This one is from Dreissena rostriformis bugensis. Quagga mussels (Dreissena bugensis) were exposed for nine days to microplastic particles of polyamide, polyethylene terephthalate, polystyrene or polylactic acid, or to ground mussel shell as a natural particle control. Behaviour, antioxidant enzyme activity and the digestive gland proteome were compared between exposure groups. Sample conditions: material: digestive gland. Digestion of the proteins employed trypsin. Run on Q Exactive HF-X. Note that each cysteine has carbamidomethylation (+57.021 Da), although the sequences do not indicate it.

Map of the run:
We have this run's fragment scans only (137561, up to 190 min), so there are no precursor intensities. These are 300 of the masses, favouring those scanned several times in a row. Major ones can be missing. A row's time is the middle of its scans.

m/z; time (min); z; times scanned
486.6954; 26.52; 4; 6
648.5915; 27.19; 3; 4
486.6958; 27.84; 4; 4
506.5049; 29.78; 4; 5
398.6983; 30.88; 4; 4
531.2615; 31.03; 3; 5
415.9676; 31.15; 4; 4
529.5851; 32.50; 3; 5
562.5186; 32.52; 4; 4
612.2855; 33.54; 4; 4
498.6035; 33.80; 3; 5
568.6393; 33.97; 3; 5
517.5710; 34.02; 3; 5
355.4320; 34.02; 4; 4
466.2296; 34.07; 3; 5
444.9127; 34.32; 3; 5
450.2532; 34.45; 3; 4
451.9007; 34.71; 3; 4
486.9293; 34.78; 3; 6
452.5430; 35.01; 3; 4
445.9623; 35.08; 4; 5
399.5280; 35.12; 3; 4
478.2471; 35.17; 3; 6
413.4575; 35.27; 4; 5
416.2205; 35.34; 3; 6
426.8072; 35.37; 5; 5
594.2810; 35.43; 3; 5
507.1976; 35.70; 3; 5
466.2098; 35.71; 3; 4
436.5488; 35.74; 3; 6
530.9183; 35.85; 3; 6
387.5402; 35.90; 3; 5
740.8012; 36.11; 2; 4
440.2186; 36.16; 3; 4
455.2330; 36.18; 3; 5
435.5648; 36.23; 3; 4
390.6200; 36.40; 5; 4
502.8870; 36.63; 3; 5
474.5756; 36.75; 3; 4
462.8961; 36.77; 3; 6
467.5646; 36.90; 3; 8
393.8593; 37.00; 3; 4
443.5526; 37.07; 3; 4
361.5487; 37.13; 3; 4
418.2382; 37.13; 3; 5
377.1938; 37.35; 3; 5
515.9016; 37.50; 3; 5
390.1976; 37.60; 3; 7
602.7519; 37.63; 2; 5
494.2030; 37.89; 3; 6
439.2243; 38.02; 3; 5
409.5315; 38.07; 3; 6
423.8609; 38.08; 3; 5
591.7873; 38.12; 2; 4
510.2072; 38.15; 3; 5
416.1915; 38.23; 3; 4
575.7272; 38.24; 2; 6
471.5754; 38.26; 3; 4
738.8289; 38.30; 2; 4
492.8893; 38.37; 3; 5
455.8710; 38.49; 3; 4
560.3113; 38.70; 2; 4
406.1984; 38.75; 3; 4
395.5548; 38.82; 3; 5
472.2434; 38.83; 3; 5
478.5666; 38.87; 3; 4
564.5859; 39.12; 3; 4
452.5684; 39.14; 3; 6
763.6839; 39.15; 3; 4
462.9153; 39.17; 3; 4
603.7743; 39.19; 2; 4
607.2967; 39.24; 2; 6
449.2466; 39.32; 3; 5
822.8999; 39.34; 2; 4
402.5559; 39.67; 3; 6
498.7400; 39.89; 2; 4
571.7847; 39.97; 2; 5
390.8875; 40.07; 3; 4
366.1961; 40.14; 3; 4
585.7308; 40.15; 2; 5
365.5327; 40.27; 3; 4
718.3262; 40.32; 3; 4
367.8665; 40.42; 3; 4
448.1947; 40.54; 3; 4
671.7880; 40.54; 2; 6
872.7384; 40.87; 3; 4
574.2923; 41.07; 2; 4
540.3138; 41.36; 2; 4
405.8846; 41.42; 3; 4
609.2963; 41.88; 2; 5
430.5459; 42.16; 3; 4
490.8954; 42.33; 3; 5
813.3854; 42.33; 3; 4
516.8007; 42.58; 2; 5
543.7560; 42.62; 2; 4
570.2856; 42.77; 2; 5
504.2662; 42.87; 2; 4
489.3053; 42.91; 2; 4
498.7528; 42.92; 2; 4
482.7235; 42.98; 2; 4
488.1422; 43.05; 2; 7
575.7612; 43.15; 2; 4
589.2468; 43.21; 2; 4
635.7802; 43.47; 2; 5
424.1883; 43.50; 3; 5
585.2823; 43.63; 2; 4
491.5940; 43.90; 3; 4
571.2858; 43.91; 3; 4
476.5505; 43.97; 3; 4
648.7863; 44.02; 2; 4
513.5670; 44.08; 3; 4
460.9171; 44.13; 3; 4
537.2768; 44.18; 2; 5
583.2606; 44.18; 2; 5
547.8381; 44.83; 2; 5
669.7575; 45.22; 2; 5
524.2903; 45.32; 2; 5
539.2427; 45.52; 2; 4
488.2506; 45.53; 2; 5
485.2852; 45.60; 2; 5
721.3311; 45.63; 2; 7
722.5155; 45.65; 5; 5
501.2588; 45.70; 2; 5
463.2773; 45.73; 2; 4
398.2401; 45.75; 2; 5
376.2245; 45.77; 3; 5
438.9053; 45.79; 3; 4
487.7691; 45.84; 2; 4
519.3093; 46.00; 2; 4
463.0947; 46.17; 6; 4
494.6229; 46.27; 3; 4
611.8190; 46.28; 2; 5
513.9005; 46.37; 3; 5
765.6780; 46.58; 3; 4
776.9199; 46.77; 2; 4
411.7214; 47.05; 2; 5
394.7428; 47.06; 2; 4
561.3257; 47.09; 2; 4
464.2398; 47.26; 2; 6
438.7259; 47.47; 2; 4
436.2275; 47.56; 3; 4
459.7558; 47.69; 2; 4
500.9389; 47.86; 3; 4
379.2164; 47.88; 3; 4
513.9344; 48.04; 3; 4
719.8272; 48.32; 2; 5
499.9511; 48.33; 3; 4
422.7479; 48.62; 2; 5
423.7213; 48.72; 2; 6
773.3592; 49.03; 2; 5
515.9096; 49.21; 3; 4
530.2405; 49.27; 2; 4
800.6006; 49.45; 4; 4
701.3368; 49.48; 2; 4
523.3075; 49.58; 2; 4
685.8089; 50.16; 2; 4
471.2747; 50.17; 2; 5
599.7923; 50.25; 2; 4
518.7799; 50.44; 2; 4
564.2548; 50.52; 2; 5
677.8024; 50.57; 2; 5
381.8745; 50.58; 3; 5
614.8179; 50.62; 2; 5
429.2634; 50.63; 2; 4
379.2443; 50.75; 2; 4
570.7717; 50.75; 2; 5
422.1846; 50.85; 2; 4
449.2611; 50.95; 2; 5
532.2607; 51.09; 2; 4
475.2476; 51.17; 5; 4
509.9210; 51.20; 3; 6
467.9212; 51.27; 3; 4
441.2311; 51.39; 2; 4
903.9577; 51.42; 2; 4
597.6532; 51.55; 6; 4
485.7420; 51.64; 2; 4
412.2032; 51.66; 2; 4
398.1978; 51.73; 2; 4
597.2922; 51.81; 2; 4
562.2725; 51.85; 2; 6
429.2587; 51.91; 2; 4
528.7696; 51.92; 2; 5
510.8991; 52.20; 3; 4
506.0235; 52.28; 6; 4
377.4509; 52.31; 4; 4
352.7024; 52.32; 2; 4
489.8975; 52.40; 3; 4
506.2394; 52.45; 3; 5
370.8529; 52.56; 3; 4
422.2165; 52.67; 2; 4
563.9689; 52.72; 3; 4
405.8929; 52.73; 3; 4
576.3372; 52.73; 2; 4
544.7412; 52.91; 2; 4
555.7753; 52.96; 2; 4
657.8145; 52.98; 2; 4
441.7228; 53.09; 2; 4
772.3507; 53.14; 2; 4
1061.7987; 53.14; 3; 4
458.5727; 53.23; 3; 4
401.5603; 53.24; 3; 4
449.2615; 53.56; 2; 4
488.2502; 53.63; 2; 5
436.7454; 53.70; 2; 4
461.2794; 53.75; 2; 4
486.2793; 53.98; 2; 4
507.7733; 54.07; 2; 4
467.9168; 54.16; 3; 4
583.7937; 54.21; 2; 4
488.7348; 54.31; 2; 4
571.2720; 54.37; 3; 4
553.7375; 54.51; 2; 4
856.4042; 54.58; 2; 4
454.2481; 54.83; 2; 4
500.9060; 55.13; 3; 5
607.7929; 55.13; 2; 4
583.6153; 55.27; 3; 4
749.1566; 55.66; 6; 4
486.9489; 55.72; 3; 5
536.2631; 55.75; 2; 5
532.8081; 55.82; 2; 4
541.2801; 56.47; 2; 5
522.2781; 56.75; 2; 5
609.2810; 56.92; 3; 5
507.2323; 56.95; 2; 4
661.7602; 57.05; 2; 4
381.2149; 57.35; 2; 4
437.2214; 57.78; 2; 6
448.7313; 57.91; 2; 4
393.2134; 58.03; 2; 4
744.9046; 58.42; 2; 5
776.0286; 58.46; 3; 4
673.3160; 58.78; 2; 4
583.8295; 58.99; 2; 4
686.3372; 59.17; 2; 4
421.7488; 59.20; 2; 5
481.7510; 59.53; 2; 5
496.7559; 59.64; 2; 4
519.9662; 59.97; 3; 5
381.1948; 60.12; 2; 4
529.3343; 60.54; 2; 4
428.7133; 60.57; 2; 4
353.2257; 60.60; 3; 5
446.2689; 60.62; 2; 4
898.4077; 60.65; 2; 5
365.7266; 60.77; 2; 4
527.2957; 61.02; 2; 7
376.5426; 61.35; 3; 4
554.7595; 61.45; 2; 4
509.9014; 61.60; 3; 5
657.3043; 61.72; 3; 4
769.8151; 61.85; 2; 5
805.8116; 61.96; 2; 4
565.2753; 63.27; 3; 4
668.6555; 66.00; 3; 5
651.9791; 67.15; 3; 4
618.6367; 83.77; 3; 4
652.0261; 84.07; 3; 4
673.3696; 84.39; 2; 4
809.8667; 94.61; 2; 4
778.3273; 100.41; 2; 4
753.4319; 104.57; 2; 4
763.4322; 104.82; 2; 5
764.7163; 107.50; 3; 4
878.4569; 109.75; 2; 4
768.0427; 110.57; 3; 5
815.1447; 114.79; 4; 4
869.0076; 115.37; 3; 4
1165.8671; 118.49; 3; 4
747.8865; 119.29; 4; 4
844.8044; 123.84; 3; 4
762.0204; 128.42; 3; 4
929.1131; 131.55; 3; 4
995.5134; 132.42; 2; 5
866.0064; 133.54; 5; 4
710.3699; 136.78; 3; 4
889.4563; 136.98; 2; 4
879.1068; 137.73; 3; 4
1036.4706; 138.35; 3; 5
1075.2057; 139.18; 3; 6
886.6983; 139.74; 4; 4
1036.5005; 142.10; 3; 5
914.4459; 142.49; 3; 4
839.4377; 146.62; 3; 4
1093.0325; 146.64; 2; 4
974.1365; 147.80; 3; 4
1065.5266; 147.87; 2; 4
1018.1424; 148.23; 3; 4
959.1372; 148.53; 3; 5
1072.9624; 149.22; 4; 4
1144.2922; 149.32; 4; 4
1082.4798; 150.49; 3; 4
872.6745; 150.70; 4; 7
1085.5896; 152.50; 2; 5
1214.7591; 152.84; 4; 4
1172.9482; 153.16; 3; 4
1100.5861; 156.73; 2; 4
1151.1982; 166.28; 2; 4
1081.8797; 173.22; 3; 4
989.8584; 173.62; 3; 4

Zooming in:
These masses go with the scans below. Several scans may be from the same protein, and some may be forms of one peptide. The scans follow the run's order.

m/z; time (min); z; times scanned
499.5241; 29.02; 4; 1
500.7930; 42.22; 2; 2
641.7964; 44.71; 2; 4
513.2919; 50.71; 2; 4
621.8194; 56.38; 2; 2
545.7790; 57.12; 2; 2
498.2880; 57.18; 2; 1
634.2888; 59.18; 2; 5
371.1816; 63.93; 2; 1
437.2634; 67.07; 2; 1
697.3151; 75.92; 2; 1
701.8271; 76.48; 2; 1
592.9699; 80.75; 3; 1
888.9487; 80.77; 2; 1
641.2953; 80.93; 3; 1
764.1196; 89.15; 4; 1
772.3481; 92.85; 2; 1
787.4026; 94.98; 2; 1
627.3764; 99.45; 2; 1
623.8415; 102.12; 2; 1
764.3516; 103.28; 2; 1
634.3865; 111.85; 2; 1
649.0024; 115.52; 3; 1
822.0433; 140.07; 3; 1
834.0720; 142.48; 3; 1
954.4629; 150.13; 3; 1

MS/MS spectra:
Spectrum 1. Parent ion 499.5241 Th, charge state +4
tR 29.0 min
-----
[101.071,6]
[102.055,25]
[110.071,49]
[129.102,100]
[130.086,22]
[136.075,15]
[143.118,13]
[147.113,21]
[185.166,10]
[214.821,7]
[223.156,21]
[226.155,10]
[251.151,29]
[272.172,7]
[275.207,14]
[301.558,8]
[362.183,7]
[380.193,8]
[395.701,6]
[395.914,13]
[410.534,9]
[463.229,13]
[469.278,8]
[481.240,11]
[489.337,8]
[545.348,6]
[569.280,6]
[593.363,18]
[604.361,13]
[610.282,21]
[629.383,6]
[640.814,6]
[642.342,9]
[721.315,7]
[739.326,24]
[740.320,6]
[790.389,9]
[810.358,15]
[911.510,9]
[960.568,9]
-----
Assigned peaks: -
Top hit: no confident match

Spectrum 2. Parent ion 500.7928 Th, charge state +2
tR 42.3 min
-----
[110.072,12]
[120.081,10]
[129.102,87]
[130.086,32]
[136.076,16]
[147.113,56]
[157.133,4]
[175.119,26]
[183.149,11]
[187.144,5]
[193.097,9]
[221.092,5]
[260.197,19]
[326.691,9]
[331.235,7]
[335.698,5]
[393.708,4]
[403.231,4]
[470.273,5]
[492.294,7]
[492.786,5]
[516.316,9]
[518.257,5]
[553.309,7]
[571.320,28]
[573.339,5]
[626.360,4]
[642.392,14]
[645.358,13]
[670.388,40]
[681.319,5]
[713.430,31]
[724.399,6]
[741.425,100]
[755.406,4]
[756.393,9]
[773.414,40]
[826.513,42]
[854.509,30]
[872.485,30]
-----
Assigned peaks: 175.119 [y1 +R]; 403.231 [y3 +LD]; 516.316 [y4 +L]; 645.358 [y5 +E]; 773.414 [y6 +Q]; 872.485 [y7 +V]; 755.406 [y6-18]; 756.393 [y6-17]
Top hit: KVQELLDR
Posterior probability: 99%

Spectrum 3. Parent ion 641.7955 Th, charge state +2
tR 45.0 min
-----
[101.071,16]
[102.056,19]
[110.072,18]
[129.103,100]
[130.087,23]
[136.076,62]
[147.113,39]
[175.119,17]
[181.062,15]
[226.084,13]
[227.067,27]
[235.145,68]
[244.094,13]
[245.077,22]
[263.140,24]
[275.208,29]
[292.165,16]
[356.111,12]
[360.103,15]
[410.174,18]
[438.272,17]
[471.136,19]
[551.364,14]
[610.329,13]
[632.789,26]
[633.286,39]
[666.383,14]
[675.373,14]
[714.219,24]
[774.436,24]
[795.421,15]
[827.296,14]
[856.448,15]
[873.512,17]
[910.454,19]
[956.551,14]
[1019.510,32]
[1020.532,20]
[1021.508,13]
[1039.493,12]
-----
Assigned peaks: 147.113 [y1 +K]; 275.208 [y2 +K]; 438.272 [y3 +Y]; 666.383 [y5 +DL]; 795.421 [y6 +E]; 910.454 [y7 +D]; 1039.493 [y8 +E]; 244.094 [b2 +QD]; 129.103 [y1-18]; 130.087 [y1-17]; 226.084 [b2-18]; 227.067 [b2-17]; 356.111 [b3-17]; 471.136 [b4-17]; 714.219 [b6-18]; 101.071 [a1]; 632.789 [precursor-18^2+]; 633.286 [precursor-17^2+]; 245.077 [internal DE]; 292.165 [internal YK]; 360.103 [internal DED]; 102.056 [Imm-E]; 136.076 [Imm-Y]
Top hit: QDEDEDLYKK
Posterior probability: 99%

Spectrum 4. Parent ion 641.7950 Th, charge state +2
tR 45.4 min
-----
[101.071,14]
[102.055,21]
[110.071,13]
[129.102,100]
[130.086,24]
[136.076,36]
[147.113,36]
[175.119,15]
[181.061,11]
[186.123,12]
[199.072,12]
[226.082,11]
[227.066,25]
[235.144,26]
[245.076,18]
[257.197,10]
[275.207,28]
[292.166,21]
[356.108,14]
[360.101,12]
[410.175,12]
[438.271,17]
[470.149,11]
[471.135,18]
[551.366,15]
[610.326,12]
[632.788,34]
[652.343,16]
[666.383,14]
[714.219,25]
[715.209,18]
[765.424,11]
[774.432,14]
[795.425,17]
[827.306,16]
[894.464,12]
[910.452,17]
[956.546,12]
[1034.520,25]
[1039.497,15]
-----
Same precursor as scan 3 and at about the same time. The peaks in common include scan 3's y1, y2, y3, y5, y6, y7 and y8.
Assigned peaks: 147.113 [y1 +K]; 275.207 [y2 +K]; 438.271 [y3 +Y]; 666.383 [y5 +DL]; 795.425 [y6 +E]; 910.452 [y7 +D]; 1039.497 [y8 +E]; 129.102 [y1-18]; 130.086 [y1-17]; 257.197 [y2-18]; 226.082 [b2-18]; 227.066 [b2-17]; 356.108 [b3-17]; 470.149 [b4-18]; 471.135 [b4-17]; 714.219 [b6-18]; 715.209 [b6-17]; 827.306 [b7-18]; 101.071 [a1]; 632.788 [precursor-18^2+]; 245.076 [internal DE]; 292.166 [internal YK]; 360.101 [internal DED]; 102.055 [Imm-E]; 136.076 [Imm-Y]
Top hit: QDEDEDLYKK
Posterior probability: 99%

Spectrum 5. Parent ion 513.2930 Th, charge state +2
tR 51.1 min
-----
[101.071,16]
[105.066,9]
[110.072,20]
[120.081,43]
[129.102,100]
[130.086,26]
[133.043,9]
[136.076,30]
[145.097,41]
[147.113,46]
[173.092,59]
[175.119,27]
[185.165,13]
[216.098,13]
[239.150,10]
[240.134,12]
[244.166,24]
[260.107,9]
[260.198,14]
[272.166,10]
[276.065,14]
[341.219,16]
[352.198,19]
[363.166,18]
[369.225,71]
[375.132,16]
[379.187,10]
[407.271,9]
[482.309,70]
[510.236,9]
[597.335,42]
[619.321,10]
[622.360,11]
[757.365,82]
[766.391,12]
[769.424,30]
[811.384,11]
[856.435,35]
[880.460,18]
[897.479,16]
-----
Assigned peaks: 147.113 [y1 +K]; 260.198 [y2 +I]; 407.271 [y3 +F]; 622.360 [y5 +SQ]; 769.424 [y6 +F]; 897.479 [y7 +Q]; 619.321 [b5]; 766.391 [b6 +F]; 129.102 [y1-18]; 130.086 [y1-17]; 880.460 [y7-17]; 239.150 [b2-18]; 240.134 [b2-17]; 363.166 [internal QFS]; 510.236 [internal FSQF]; 101.071 [Imm-Q]; 120.081 [Imm-F]
Top hit: KQFSQFIK
Posterior probability: 99%

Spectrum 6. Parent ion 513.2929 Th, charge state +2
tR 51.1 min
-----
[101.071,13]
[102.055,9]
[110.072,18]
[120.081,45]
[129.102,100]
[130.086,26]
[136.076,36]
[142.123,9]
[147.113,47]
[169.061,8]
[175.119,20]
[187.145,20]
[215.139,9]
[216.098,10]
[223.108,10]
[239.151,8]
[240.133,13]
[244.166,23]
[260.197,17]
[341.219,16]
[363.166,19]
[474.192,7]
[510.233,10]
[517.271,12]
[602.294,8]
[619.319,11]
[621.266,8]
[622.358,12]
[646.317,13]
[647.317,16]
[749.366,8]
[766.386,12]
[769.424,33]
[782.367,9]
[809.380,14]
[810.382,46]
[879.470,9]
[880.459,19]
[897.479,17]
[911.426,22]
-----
The same precursor as scan 5 and at about the same time. Recurring here: that scan's b5, b6, y1, y2, y5, y6 and y7.
Assigned peaks: 147.113 [y1 +K]; 260.197 [y2 +I]; 622.358 [y5 +SQF]; 769.424 [y6 +F]; 897.479 [y7 +Q]; 619.319 [b5]; 766.386 [b6 +F]; 879.470 [b7 +I]; 129.102 [y1-18]; 130.086 [y1-17]; 880.459 [y7-17]; 239.151 [b2-18]; 240.133 [b2-17]; 602.294 [b5-17]; 749.366 [b6-17]; 363.166 [internal QFS]; 510.233 [internal FSQF]; 101.071 [Imm-Q]; 120.081 [Imm-F]
Top hit: KQFSQFIK
Posterior probability: 99%

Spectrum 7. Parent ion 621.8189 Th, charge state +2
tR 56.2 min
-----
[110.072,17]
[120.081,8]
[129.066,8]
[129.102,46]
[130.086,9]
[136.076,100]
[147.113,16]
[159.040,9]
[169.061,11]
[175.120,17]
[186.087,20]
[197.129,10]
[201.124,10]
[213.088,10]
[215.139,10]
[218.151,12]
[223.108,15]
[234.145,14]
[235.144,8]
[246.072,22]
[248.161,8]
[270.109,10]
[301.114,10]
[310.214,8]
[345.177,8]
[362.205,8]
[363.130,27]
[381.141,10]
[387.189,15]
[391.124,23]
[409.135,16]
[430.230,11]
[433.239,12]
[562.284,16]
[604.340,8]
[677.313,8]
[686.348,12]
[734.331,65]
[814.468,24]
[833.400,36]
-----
Assigned peaks: 147.113 [y1 +K]; 248.161 [y2 +T]; 814.468 [y8]; 186.087 [b2 +GQ]; 301.114 [b3 +D]; 129.102 [y1-18]; 130.086 [y1-17]; 169.061 [b2-17]
Top hit: GQDQPLDVAATK
Posterior probability: 90%

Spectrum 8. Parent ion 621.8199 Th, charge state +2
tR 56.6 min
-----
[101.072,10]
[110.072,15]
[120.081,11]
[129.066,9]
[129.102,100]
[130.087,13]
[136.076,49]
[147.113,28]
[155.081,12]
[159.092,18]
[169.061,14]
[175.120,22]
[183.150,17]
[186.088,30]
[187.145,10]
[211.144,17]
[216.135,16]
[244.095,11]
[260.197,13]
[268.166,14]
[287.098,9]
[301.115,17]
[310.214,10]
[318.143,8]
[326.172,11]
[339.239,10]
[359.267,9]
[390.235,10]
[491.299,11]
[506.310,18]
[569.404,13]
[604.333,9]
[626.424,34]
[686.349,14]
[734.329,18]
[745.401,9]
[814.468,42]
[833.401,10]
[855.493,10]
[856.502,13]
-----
Same precursor as scan 7 and at about the same time. Recurring here: that scan's b2, b3, y1 and y8.
Assigned peaks: 147.113 [y1 +K]; 390.235 [y4 +AAT]; 604.333 [y6 +DV]; 814.468 [y8 +PL]; 186.088 [b2 +GQ]; 301.115 [b3 +D]; 129.102 [y1-18]; 130.087 [y1-17]; 169.061 [b2-17]; 326.172 [internal PLD]; 101.072 [Imm-Q]
Top hit: GQDQPLDVAATK
Posterior probability: 99%

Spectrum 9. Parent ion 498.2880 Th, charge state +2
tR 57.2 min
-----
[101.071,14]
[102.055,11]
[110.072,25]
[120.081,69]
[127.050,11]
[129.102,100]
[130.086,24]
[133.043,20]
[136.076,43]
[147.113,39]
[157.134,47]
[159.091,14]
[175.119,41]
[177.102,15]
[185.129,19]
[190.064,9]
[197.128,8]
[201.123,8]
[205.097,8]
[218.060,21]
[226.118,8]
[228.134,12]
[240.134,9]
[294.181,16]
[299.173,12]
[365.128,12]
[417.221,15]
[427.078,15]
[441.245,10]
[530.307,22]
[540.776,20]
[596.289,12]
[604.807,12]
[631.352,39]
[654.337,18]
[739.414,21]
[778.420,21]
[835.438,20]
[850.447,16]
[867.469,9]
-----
Assigned peaks: 147.113 [y1 +K]; 294.181 [y2 +F]; 441.245 [y3 +F]; 739.414 [y6 +GIQ]; 867.469 [y7 +Q]; 129.102 [y1-18]; 130.086 [y1-17]; 850.447 [y7-17]; 240.134 [b2-17]; 299.173 [internal QGI]; 101.071 [Imm-Q]; 120.081 [Imm-F]
Top hit: KQGIQFFK
Posterior probability: 99%

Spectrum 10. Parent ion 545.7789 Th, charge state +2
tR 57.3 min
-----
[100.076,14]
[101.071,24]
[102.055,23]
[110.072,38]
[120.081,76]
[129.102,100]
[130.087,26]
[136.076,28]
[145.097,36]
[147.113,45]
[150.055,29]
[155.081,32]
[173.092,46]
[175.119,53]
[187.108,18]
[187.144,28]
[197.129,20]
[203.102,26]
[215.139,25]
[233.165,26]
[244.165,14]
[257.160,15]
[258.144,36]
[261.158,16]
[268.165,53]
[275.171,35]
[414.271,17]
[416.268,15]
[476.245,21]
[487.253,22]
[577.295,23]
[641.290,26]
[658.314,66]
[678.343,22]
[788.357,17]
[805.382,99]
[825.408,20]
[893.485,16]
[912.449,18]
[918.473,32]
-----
Assigned peaks: 147.113 [y1 +K]; 275.171 [y2 +Q]; 487.253 [y4 +PD]; 658.314 [y6 +NG]; 805.382 [y7 +F]; 918.473 [y8 +I]; 173.092 [b2 +AT]; 129.102 [y1-18]; 130.087 [y1-17]; 257.160 [y2-18]; 258.144 [y2-17]; 641.290 [y6-17]; 788.357 [y7-17]; 155.081 [b2-18]; 268.165 [b3-18]; 145.097 [a2]; 187.144 [internal TI-28]; 197.129 [internal TI-18]; 215.139 [internal TI]; 233.165 [internal IF-28]; 261.158 [internal IF]; 101.071 [Imm-Q]; 120.081 [Imm-F]
Top hit: ATIFNGPDQK
Posterior probability: 98%

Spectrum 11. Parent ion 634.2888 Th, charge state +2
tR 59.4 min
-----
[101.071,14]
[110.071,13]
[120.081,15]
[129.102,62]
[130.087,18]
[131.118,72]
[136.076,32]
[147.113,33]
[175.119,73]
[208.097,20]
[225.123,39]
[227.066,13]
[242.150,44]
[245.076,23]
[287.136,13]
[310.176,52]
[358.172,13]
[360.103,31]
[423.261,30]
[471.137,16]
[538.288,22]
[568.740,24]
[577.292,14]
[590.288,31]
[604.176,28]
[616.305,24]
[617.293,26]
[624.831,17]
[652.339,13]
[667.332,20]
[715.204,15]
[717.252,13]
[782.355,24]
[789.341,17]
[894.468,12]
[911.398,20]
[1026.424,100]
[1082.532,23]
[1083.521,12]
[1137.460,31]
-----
Assigned peaks: 147.113 [y1 +K]; 310.176 [y2 +Y]; 423.261 [y3 +L]; 538.288 [y4 +D]; 667.332 [y5 +E]; 782.355 [y6 +D]; 911.398 [y7 +E]; 1026.424 [y8 +D]; 242.150 [b2 +LQ]; 129.102 [y1-18]; 130.087 [y1-17]; 1137.460 [y9-17]; 568.740 [y9-18^2+]; 225.123 [b2-17]; 227.066 [internal DE-18]; 245.076 [internal DE]; 360.103 [internal DED]; 101.071 [Imm-Q]; 136.076 [Imm-Y]
Top hit: LQDEDEDLYK
Posterior probability: 99%

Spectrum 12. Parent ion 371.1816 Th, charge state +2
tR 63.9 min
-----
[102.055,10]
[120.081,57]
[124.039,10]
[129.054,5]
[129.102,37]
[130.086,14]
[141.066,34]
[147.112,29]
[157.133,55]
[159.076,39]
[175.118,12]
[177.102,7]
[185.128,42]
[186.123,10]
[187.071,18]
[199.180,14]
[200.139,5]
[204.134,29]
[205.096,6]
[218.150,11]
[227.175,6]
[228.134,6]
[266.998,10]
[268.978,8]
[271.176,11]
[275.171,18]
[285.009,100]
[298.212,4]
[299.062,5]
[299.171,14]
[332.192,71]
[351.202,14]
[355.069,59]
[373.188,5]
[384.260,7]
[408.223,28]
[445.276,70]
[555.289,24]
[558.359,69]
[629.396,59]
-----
Assigned peaks: 147.112 [y1 +K]; 204.134 [y2 +G]; 351.202 [y3 +F]; 408.223 [y4 +G]; 555.289 [y5 +F]; 187.071 [b2 +GE]; 129.102 [y1-18]; 130.086 [y1-17]; 186.123 [y2-18]; 159.076 [a2]; 102.055 [Imm-E]; 120.081 [Imm-F]
Top hit: GEFGFGK
Posterior probability: 99%

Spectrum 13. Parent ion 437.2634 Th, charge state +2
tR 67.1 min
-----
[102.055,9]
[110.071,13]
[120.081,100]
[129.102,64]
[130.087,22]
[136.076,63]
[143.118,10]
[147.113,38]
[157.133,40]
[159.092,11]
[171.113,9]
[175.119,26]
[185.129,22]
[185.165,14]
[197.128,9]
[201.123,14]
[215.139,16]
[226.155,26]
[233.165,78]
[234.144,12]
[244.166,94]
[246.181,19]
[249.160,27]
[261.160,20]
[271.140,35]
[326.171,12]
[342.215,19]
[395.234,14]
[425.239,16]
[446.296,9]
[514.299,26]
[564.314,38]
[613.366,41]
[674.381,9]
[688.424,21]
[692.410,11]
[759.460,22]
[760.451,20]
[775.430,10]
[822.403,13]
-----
Assigned peaks: 147.113 [y1 +K]; 244.166 [y2 +P]; 514.299 [y5 +GNV]; 613.366 [y6 +V]; 261.160 [b2 +LF]; 129.102 [y1-18]; 130.087 [y1-17]; 226.155 [y2-18]; 342.215 [b3-18]; 233.165 [a2]; 197.128 [internal VP]; 271.140 [internal VGN]; 120.081 [Imm-F]
Top hit: LFVGNVPK
Posterior probability: 95%

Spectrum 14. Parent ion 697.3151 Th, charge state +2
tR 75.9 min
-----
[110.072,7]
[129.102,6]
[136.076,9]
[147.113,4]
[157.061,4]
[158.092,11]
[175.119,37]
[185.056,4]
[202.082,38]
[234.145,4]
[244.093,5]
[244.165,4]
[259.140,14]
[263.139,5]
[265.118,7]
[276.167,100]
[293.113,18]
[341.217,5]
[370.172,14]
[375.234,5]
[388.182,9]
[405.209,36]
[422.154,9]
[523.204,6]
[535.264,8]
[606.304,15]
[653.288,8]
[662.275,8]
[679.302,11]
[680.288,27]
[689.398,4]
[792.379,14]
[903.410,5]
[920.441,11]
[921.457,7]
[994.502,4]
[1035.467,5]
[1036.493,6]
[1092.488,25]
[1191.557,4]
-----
Assigned peaks: 175.119 [y1 +R]; 375.234 [y3 +SI]; 535.264 [y4 +C]; 606.304 [y5 +A]; 792.379 [y6 +W]; 920.441 [y7 +Q]; 1035.467 [y8 +D]; 1092.488 [y9 +G]; 1191.557 [y10 +V]; 202.082 [b2 +SN]; 158.092 [y1-17]; 388.182 [y6-17^2+]; 903.410 [y7-17]; 185.056 [b2-17]
Top hit: SNVGDQWACSIR as its M+1 isotope
Posterior probability: 85%

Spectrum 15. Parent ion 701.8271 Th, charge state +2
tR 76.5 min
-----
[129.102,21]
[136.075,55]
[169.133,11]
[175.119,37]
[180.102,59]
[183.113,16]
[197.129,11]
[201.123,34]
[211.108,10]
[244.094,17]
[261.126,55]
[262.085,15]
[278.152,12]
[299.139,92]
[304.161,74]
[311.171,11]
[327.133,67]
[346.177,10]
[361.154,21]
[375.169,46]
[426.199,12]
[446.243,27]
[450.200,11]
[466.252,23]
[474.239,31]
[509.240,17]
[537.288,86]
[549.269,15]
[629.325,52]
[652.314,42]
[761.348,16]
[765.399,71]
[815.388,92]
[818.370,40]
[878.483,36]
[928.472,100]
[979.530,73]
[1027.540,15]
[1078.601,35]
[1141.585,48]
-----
Assigned peaks: 278.152 [y2 +MK]; 450.200 [y4 +GD]; 549.269 [y5 +V]; 761.348 [y7 +PD]; 818.370 [y8 +G]; 129.102 [y1-18]; 261.126 [y2-17]; 375.169 [y3-18]; 211.108 [b2-18]; 201.123 [a2]
Top hit: EVENLGPDVGDMK
Posterior probability: 90%
Probably co-isolated: IM(+15.99)NVIGEPIDER (2+, m/z 701.35): 175.119 [y1]; 304.161 [y2]; 474.239 [b4]; 629.325 [y5]; 815.388 [y7]; 928.472 [y8]; 1027.540 [y9]; 1141.585 [y10]

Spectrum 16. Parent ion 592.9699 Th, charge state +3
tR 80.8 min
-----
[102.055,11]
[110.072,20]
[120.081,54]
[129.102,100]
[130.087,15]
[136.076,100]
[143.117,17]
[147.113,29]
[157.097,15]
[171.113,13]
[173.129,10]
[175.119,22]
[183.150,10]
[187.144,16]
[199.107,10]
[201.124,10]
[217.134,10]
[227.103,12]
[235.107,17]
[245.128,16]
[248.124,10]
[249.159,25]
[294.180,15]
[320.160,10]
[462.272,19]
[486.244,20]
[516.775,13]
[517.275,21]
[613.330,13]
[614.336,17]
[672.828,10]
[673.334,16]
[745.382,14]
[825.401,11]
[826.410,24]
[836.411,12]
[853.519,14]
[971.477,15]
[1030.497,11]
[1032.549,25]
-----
Assigned peaks: 147.113 [y1 +K]; 294.180 [y2 +F]; 462.272 [y4 +PA]; 836.411 [y8]; 1030.497 [y10 +GH]; 672.828 [y13^2+ +NSL]; 157.097 [b2 +GV]; 320.160 [b3 +Y]; 130.087 [y1-17]; 129.102 [a2]; 143.117 [internal LG-28]; 171.113 [internal LG]; 173.129 [internal SL-28]; 199.107 [internal TP]; 201.124 [internal SL]; 110.072 [Imm-H]; 120.081 [Imm-F]; 136.076 [Imm-Y]; 673.334 [y13^2+ M+1]
Top hit: GVYLNSLGHTDGTPAFK
Posterior probability: 99%

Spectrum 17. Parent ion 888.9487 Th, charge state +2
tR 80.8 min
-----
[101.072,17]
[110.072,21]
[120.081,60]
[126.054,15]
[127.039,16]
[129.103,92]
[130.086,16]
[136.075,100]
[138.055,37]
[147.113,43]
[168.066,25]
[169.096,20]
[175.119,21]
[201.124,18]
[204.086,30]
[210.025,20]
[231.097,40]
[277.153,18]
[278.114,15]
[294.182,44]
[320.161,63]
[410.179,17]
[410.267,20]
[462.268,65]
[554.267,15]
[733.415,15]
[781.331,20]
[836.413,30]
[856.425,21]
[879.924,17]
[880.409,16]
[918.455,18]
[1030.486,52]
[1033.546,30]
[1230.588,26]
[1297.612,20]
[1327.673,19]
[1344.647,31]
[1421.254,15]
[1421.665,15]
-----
Same neutral mass as scan 16, in a different charge state and at about the same time. Recurring here: that scan's b3, y1, y2, y4, y8 and y10.
Assigned peaks: 147.113 [y1 +K]; 294.182 [y2 +F]; 462.268 [y4 +PA]; 836.413 [y8]; 1030.486 [y10 +GH]; 1230.588 [y12 +SL]; 1344.647 [y13 +N]; 320.161 [b3 +GVY]; 130.086 [y1-17]; 277.153 [y2-17]; 1297.612 [b13-18]; 129.103 [a2]; 169.096 [internal PA]; 201.124 [internal SL]; 110.072 [Imm-H]; 120.081 [Imm-F]; 136.075 [Imm-Y]
Top hit: GVYLNSLGHTDGTPAFK
Posterior probability: 99%

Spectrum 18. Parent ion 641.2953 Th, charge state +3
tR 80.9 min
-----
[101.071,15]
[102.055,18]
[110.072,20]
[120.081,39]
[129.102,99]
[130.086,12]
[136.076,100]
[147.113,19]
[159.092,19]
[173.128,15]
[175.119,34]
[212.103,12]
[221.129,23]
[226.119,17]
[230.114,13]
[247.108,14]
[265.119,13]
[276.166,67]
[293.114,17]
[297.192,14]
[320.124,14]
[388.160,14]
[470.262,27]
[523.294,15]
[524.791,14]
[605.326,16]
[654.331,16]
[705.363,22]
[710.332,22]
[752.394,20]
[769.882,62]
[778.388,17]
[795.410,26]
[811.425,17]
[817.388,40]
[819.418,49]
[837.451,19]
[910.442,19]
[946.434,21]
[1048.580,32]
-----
Assigned peaks: 175.119 [y1 +R]; 795.410 [y7]; 910.442 [y8 +D]; 710.332 [y12^2+]; 778.388 [y7-17]; 388.160 [b4-18]; 101.071 [a1]; 212.103 [internal GGP]; 102.055 [Imm-E]; 110.072 [Imm-H]; 136.076 [Imm-Y]; 159.092 [Imm-W]
Top hit: QYGGPPPEWDGESPLHR
Posterior probability: 90%

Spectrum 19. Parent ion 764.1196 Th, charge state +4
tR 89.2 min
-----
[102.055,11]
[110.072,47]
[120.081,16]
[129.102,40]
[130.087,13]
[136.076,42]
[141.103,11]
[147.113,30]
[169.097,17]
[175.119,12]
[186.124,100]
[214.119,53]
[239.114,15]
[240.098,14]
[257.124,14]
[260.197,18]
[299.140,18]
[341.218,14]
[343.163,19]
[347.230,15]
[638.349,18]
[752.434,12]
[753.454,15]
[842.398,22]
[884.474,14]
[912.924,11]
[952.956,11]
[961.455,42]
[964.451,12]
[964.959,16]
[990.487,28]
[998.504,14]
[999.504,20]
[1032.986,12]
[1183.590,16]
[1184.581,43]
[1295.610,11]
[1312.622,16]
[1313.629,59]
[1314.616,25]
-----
Assigned peaks: -
Top hit: not identified

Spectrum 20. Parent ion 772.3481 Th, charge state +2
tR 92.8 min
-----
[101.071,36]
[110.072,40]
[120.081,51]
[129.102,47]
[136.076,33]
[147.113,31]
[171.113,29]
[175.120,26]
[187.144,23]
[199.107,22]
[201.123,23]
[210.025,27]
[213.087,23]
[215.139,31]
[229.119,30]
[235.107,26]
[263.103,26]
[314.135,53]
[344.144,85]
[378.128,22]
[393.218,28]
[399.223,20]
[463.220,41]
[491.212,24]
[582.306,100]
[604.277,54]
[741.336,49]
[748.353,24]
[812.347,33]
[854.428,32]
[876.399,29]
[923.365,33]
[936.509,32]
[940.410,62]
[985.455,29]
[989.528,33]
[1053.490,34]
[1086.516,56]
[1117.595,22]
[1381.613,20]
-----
Assigned peaks: 147.113 [y1 +K]; 393.218 [y3 +M(+15.99)V]; 812.347 [y6 +CCV]; 940.410 [y7 +Q]; 1053.490 [y8 +I]; 229.119 [b2 +LD]; 344.144 [b3 +D]; 491.212 [b4 +F]; 129.102 [y1-18]; 748.353 [y6-64]; 201.123 [a2]; 463.220 [a4]; 378.128 [internal DDF]; 101.071 [Imm-Q]; 120.081 [Imm-F]
Top hit: LDDFIQCCVM(+15.99)VK
Posterior probability: 99%

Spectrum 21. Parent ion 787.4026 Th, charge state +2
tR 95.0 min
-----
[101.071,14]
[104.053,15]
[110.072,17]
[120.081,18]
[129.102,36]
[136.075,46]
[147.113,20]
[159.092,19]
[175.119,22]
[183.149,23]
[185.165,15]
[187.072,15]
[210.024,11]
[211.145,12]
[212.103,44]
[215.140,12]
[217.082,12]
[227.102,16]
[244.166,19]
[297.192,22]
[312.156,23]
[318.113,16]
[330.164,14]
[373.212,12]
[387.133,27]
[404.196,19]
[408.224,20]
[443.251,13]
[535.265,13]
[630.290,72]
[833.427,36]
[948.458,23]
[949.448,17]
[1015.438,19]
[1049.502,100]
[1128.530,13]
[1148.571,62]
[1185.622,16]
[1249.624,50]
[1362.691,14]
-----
Assigned peaks: 175.119 [y1 +R]; 535.265 [y4 +CLS]; 833.427 [y7 +ANL]; 948.458 [y8 +D]; 1049.502 [y9 +T]; 1148.571 [y10 +V]; 1249.624 [y11 +T]; 1362.691 [y12 +L]; 212.103 [b3 +GGP]; 408.224 [b5-18]
Top hit: GGPLTVTDANLCLSR
Posterior probability: 99%

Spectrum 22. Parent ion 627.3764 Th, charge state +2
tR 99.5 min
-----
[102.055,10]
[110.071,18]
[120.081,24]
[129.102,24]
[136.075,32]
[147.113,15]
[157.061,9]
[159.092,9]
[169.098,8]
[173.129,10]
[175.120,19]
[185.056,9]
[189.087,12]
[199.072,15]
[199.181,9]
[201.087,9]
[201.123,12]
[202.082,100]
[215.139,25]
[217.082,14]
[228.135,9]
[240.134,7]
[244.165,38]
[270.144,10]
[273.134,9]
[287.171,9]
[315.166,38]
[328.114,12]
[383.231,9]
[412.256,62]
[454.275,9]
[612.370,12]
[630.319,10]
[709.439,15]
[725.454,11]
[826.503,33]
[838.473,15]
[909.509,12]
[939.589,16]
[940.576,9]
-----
Assigned peaks: 147.113 [y1 +K]; 244.165 [y2 +P]; 412.256 [y4 +PA]; 612.370 [y6 +TV]; 725.454 [y7 +I]; 826.503 [y8 +T]; 939.589 [y9 +L]; 202.082 [b2 +SN]; 315.166 [b3 +I]; 129.102 [y1-18]; 185.056 [b2-17]; 287.171 [a3]; 169.098 [internal PA]; 173.129 [internal TV-28]; 201.123 [internal TV]; 215.139 [internal LT]; 228.135 [internal NI]
Top hit: SNILTITVPAPK
Posterior probability: 99%

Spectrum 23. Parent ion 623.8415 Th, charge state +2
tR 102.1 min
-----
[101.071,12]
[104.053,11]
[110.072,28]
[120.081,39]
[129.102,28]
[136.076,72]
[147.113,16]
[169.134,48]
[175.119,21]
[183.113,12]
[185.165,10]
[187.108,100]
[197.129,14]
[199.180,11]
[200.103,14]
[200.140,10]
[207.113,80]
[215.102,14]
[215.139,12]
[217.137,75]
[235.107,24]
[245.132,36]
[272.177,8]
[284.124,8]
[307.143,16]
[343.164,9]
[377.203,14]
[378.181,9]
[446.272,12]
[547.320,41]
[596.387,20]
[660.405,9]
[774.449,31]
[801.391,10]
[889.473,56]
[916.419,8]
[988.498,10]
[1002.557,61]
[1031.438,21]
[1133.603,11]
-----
Assigned peaks: 175.119 [y1 +R]; 446.272 [y4 +GLT]; 547.320 [y5 +T]; 660.405 [y6 +I]; 774.449 [y7 +N]; 889.473 [y8 +D]; 1002.557 [y9 +I]; 1133.603 [y10 +M]; 245.132 [b2 +IM]; 217.137 [a2]; 343.164 [internal IDN]; 104.053 [Imm-M]
Top hit: IMIDNITGLTR
Posterior probability: 99%

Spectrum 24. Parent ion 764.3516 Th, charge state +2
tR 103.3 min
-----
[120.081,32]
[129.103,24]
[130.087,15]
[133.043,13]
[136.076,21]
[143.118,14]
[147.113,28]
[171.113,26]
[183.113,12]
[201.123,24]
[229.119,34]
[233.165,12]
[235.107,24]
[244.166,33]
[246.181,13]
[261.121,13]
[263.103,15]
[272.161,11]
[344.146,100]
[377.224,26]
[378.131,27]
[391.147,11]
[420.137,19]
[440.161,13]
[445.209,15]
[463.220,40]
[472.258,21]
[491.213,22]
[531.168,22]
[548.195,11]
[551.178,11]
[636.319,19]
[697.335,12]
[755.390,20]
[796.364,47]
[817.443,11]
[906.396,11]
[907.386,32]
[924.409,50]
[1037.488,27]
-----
Relative to scan 20, the neutral mass is about 15.99 Da lighter. Recurring here: scan 20's b2, b3, b4 and y1. Moved by the same mass: scan 20's y3 to 377.224, y7 to 924.409, y8 to 1037.488.
Assigned peaks: 147.113 [y1 +K]; 246.181 [y2 +V]; 377.224 [y3 +M]; 636.319 [y5 +CV]; 924.409 [y7 +QC]; 1037.488 [y8 +I]; 229.119 [b2 +LD]; 344.146 [b3 +D]; 491.213 [b4 +F]; 129.103 [y1-18]; 130.087 [y1-17]; 907.386 [y7-17]; 201.123 [a2]; 463.220 [a4]; 235.107 [internal DF-28]; 263.103 [internal DF]; 378.131 [internal DDF]; 391.147 [internal CVM]; 420.137 [internal CCV]; 548.195 [internal QCCV]; 551.178 [internal CCVM]; 120.081 [Imm-F]; 133.043 [Imm-C(cam)]
Top hit: LDDFIQCCVMVK
Posterior probability: 99%

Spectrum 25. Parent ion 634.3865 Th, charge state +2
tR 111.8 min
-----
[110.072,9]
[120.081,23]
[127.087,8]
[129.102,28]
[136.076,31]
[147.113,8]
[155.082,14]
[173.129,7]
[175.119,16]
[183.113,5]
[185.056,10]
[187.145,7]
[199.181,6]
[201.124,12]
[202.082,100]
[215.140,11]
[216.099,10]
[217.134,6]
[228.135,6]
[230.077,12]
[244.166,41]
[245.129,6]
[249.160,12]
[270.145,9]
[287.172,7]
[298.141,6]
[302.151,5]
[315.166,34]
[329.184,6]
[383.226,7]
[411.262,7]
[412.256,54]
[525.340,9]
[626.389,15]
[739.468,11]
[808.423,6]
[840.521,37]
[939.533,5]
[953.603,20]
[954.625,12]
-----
Assigned peaks: 147.113 [y1 +K]; 244.166 [y2 +P]; 412.256 [y4 +PA]; 525.340 [y5 +L]; 626.389 [y6 +T]; 739.468 [y7 +L]; 840.521 [y8 +T]; 953.603 [y9 +L]; 202.082 [b2 +SN]; 315.166 [b3 +I]; 129.102 [y1-18]; 185.056 [b2-17]; 298.141 [b3-17]; 287.172 [a3]; 187.145 [internal LT-28]; 215.140 [internal LT]; 228.135 [internal NI]; 383.226 [internal TLPA]
Top hit: SNILTLTLPAPK
Posterior probability: 99%

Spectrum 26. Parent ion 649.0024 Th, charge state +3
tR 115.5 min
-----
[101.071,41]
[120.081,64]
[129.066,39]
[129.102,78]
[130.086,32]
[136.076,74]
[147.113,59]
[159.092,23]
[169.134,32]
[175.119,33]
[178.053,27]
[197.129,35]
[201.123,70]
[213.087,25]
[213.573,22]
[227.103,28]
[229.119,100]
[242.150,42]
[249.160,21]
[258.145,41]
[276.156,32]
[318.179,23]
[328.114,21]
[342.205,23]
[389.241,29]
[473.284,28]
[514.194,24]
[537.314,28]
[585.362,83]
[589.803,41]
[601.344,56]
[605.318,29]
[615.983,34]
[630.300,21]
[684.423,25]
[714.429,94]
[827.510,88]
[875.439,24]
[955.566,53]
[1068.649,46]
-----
Assigned peaks: 147.113 [y1 +K]; 276.156 [y2 +E]; 389.241 [y3 +L]; 585.362 [y5 +PV]; 615.983 [y15^3+]; 197.129 [b2 +VP]; 129.102 [y1-18]; 130.086 [y1-17]; 258.145 [y2-18]; 169.134 [a2]; 328.114 [internal PDD]; 342.205 [internal VLE]; 514.194 [internal PDDW]; 136.076 [Imm-Y]; 159.092 [Imm-W]
Top hit: VPDDWYEDKLVPVLEK
Posterior probability: 90%

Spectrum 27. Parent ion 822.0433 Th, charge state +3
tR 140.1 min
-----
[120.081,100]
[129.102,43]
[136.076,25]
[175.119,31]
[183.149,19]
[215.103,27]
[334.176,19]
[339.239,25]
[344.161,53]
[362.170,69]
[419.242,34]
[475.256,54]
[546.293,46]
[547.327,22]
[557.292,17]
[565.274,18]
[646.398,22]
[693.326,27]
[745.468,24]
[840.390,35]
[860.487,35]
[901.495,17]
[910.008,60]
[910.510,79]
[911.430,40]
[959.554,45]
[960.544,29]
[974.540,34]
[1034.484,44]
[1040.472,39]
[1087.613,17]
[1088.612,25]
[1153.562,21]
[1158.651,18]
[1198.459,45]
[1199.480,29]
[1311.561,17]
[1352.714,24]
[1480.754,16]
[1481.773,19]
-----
Assigned peaks: 175.119 [y1 +R]; 565.274 [y4 +QFD]; 693.326 [y5 +Q]; 840.390 [y6 +F]; 911.430 [y7 +A]; 1040.472 [y8 +E]; 1153.562 [y9 +I]; 1198.459 [b10]; 1311.561 [b11 +I]; 120.081 [Imm-F]
Top hit: HWNSVSNEDEIIEAFQQFDR
Posterior probability: 90%

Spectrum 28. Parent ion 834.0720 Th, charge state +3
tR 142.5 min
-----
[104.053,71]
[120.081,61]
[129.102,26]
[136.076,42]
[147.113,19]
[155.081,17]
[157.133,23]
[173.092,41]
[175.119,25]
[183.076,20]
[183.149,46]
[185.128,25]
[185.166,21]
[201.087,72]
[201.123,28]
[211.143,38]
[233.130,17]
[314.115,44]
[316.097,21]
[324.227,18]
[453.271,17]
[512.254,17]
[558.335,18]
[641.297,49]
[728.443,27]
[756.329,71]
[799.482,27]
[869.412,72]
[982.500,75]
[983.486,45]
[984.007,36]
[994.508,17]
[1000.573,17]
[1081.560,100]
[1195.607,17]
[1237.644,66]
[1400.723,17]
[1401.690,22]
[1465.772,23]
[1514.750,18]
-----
Assigned peaks: 175.119 [y1 +R]; 512.254 [y4 +AHE]; 641.297 [y5 +E]; 756.329 [y6 +D]; 869.412 [y7 +L]; 982.500 [y8 +L]; 1081.560 [y9 +V]; 1237.644 [y11 +GV]; 1400.723 [y12 +Y]; 1514.750 [y13 +N]; 984.007 [y17^2+]; 201.087 [b2 +EA]; 183.076 [b2-18]; 314.115 [b3-18]; 173.092 [a2]; 183.149 [internal PL-28]; 211.143 [internal PL]; 324.227 [internal PLL]; 453.271 [internal PLLE]; 104.053 [Imm-M]; 136.076 [Imm-Y]
Top hit: EAMSDPLLENYGVVLLDEAHER
Posterior probability: 99%

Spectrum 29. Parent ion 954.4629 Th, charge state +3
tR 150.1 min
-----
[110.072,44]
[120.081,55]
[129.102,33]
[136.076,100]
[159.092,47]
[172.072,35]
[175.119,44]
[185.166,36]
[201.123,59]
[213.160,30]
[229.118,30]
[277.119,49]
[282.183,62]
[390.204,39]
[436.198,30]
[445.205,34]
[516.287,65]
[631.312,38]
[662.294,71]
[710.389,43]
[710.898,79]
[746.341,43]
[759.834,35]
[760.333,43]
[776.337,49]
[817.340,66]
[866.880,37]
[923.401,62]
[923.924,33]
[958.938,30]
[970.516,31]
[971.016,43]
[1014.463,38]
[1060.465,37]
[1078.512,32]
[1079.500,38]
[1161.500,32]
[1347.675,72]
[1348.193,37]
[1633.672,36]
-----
Assigned peaks: 175.119 [y1 +R]; 436.198 [y3 +TC]; 662.294 [y5 +PE]; 776.337 [y6 +N]; 923.401 [y7 +F]; 1060.465 [y8 +H]; 759.834 [y12^2+]; 1633.672 [y13 +N(+0.98)]; 817.340 [y13^2+]; 866.880 [y14^2+ +V]; 958.938 [y16^2+ +AL]; 201.123 [b2 +IS]; 1014.463 [y17-17^2+]; 282.183 [b3-18]; 172.072 [internal GN]; 185.166 [internal LV-28]; 213.160 [internal LV]; 277.119 [internal FE]; 390.204 [internal FEL]; 110.072 [Imm-H]; 120.081 [Imm-F]; 159.092 [Imm-W]; 760.333 [y12^2+ M+1]
Top hit: ISVFELQQALVN(+0.98)GNWTHFNPETCR
Posterior probability: 90%
Also possible: ISVFELQQALVNGN(+0.98)WTHFNPETCR - 5%
The doubt is over which residue is modified.

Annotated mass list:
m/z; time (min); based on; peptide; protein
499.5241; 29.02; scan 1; not assigned; -
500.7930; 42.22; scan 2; KVQELLDR; RRM domain-containing protein (A0A9D4DDS2)
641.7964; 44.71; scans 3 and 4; QDEDEDLYKK; Large ribosomal subunit protein uL18 (A0A9D4J6Z2)
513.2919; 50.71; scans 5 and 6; KQFSQFIK; Large ribosomal subunit protein uL18 (A0A9D4J6Z2)
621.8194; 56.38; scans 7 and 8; GQDQPLDVAATK; Hydantoinase A/oxoprolinase domain-containing protein (A0A9D4EF21)
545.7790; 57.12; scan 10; ATIFNGPDQK; RRM domain-containing protein (A0A9D4DDS2)
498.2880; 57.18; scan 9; KQGIQFFK; RRM domain-containing protein (A0A9D4DDS2)
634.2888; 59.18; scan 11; LQDEDEDLYK; Large ribosomal subunit protein uL18 (A0A9D4J6Z2)
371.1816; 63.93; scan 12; GEFGFGK; RRM domain-containing protein (A0A9D4DDS2)
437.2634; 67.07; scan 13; LFVGNVPK; RRM domain-containing protein (A0A9D4DDS2)
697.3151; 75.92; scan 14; SNVGDQWACSIR as its M+1 isotope; Ig-like domain-containing protein (A0A9D4DP72)
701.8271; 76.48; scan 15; EVENLGPDVGDMK; RNA helicase (A0A9D4LDF8)
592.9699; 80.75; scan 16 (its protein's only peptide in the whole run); GVYLNSLGHTDGTPAFK; Autophagy-related protein 27 (A0A9D4NK32) (rests on one peptide)
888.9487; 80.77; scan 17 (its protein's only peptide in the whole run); GVYLNSLGHTDGTPAFK; Autophagy-related protein 27 (A0A9D4NK32) (rests on one peptide)
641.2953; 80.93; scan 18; QYGGPPPEWDGESPLHR; RRM domain-containing protein (A0A9D4DDS2)
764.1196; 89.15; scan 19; not assigned; -
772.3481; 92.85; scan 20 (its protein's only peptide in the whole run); LDDFIQCCVM(+15.99)VK; EF-hand domain-containing protein (A0A9D4BVA5) (rests on one peptide)
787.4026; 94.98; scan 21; GGPLTVTDANLCLSR; Hydantoinase A/oxoprolinase domain-containing protein (A0A9D4EF21)
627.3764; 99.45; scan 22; SNILTITVPAPK; a variant or close relative of Ig-like domain-containing protein (A0A9D4DP72)
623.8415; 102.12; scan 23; IMIDNITGLTR; RRM domain-containing protein (A0A9D4DDS2)
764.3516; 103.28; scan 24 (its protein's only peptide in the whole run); LDDFIQCCVMVK; EF-hand domain-containing protein (A0A9D4BVA5) (rests on one peptide)
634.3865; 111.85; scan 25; SNILTLTLPAPK; Ig-like domain-containing protein (A0A9D4DP72)
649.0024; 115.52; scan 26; VPDDWYEDKLVPVLEK; RRM domain-containing protein (A0A9D4DDS2)
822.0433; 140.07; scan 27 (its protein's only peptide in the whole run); HWNSVSNEDEIIEAFQQFDR; EF-hand domain-containing protein (A0A9D4R3C6) (rests on one peptide)
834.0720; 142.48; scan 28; EAMSDPLLENYGVVLLDEAHER; RNA helicase (A0A9D4LDF8)
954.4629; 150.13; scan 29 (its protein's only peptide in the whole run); ISVFELQQALVN(+0.98)GNWTHFNPETCR (site uncertain); EF-hand domain-containing protein (A0A9D4BVA5) (rests on one peptide)

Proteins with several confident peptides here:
- Scans 2, 9, 10, 12, 13, 18, 23 and 26: 8 peptides of RRM domain-containing protein (DPMN_181080, A0A9D4DDS2, Dreissena polymorpha). These scans cover residues 95-102, 134-151, 164-180, 187-202, 211-221, 275-282 and 460-466 of its 484 residues.
- Scans 3, 4, 5, 6 and 11: 3 peptides of Large ribosomal subunit protein uL18 (DPMN_151457, A0A9D4J6Z2, Dreissena polymorpha). These scans cover residues 211-228 of its 299 residues.
- Scans 7, 8 and 21: 2 peptides of Hydantoinase A/oxoprolinase domain-containing protein (DPMN_178434, A0A9D4EF21, Dreissena polymorpha). These scans cover residues 11-25 and 38-49 of its 67 residues.
- Scans 14, 22 and 25: 3 peptides of Ig-like domain-containing protein (DPMN_186942, A0A9D4DP72, Dreissena polymorpha) or of its close relatives.
- Scans 15 and 28: 2 peptides of RNA helicase (DPMN_098308, A0A9D4LDF8, Dreissena polymorpha). These scans cover residues 181-202 and 309-321 of its 539 residues.
- Scans 20, 24 and 29: 2 peptides of EF-hand domain-containing protein (DPMN_069916, A0A9D4BVA5, Dreissena polymorpha). These scans cover residues 75-98 and 180-191 of its 224 residues.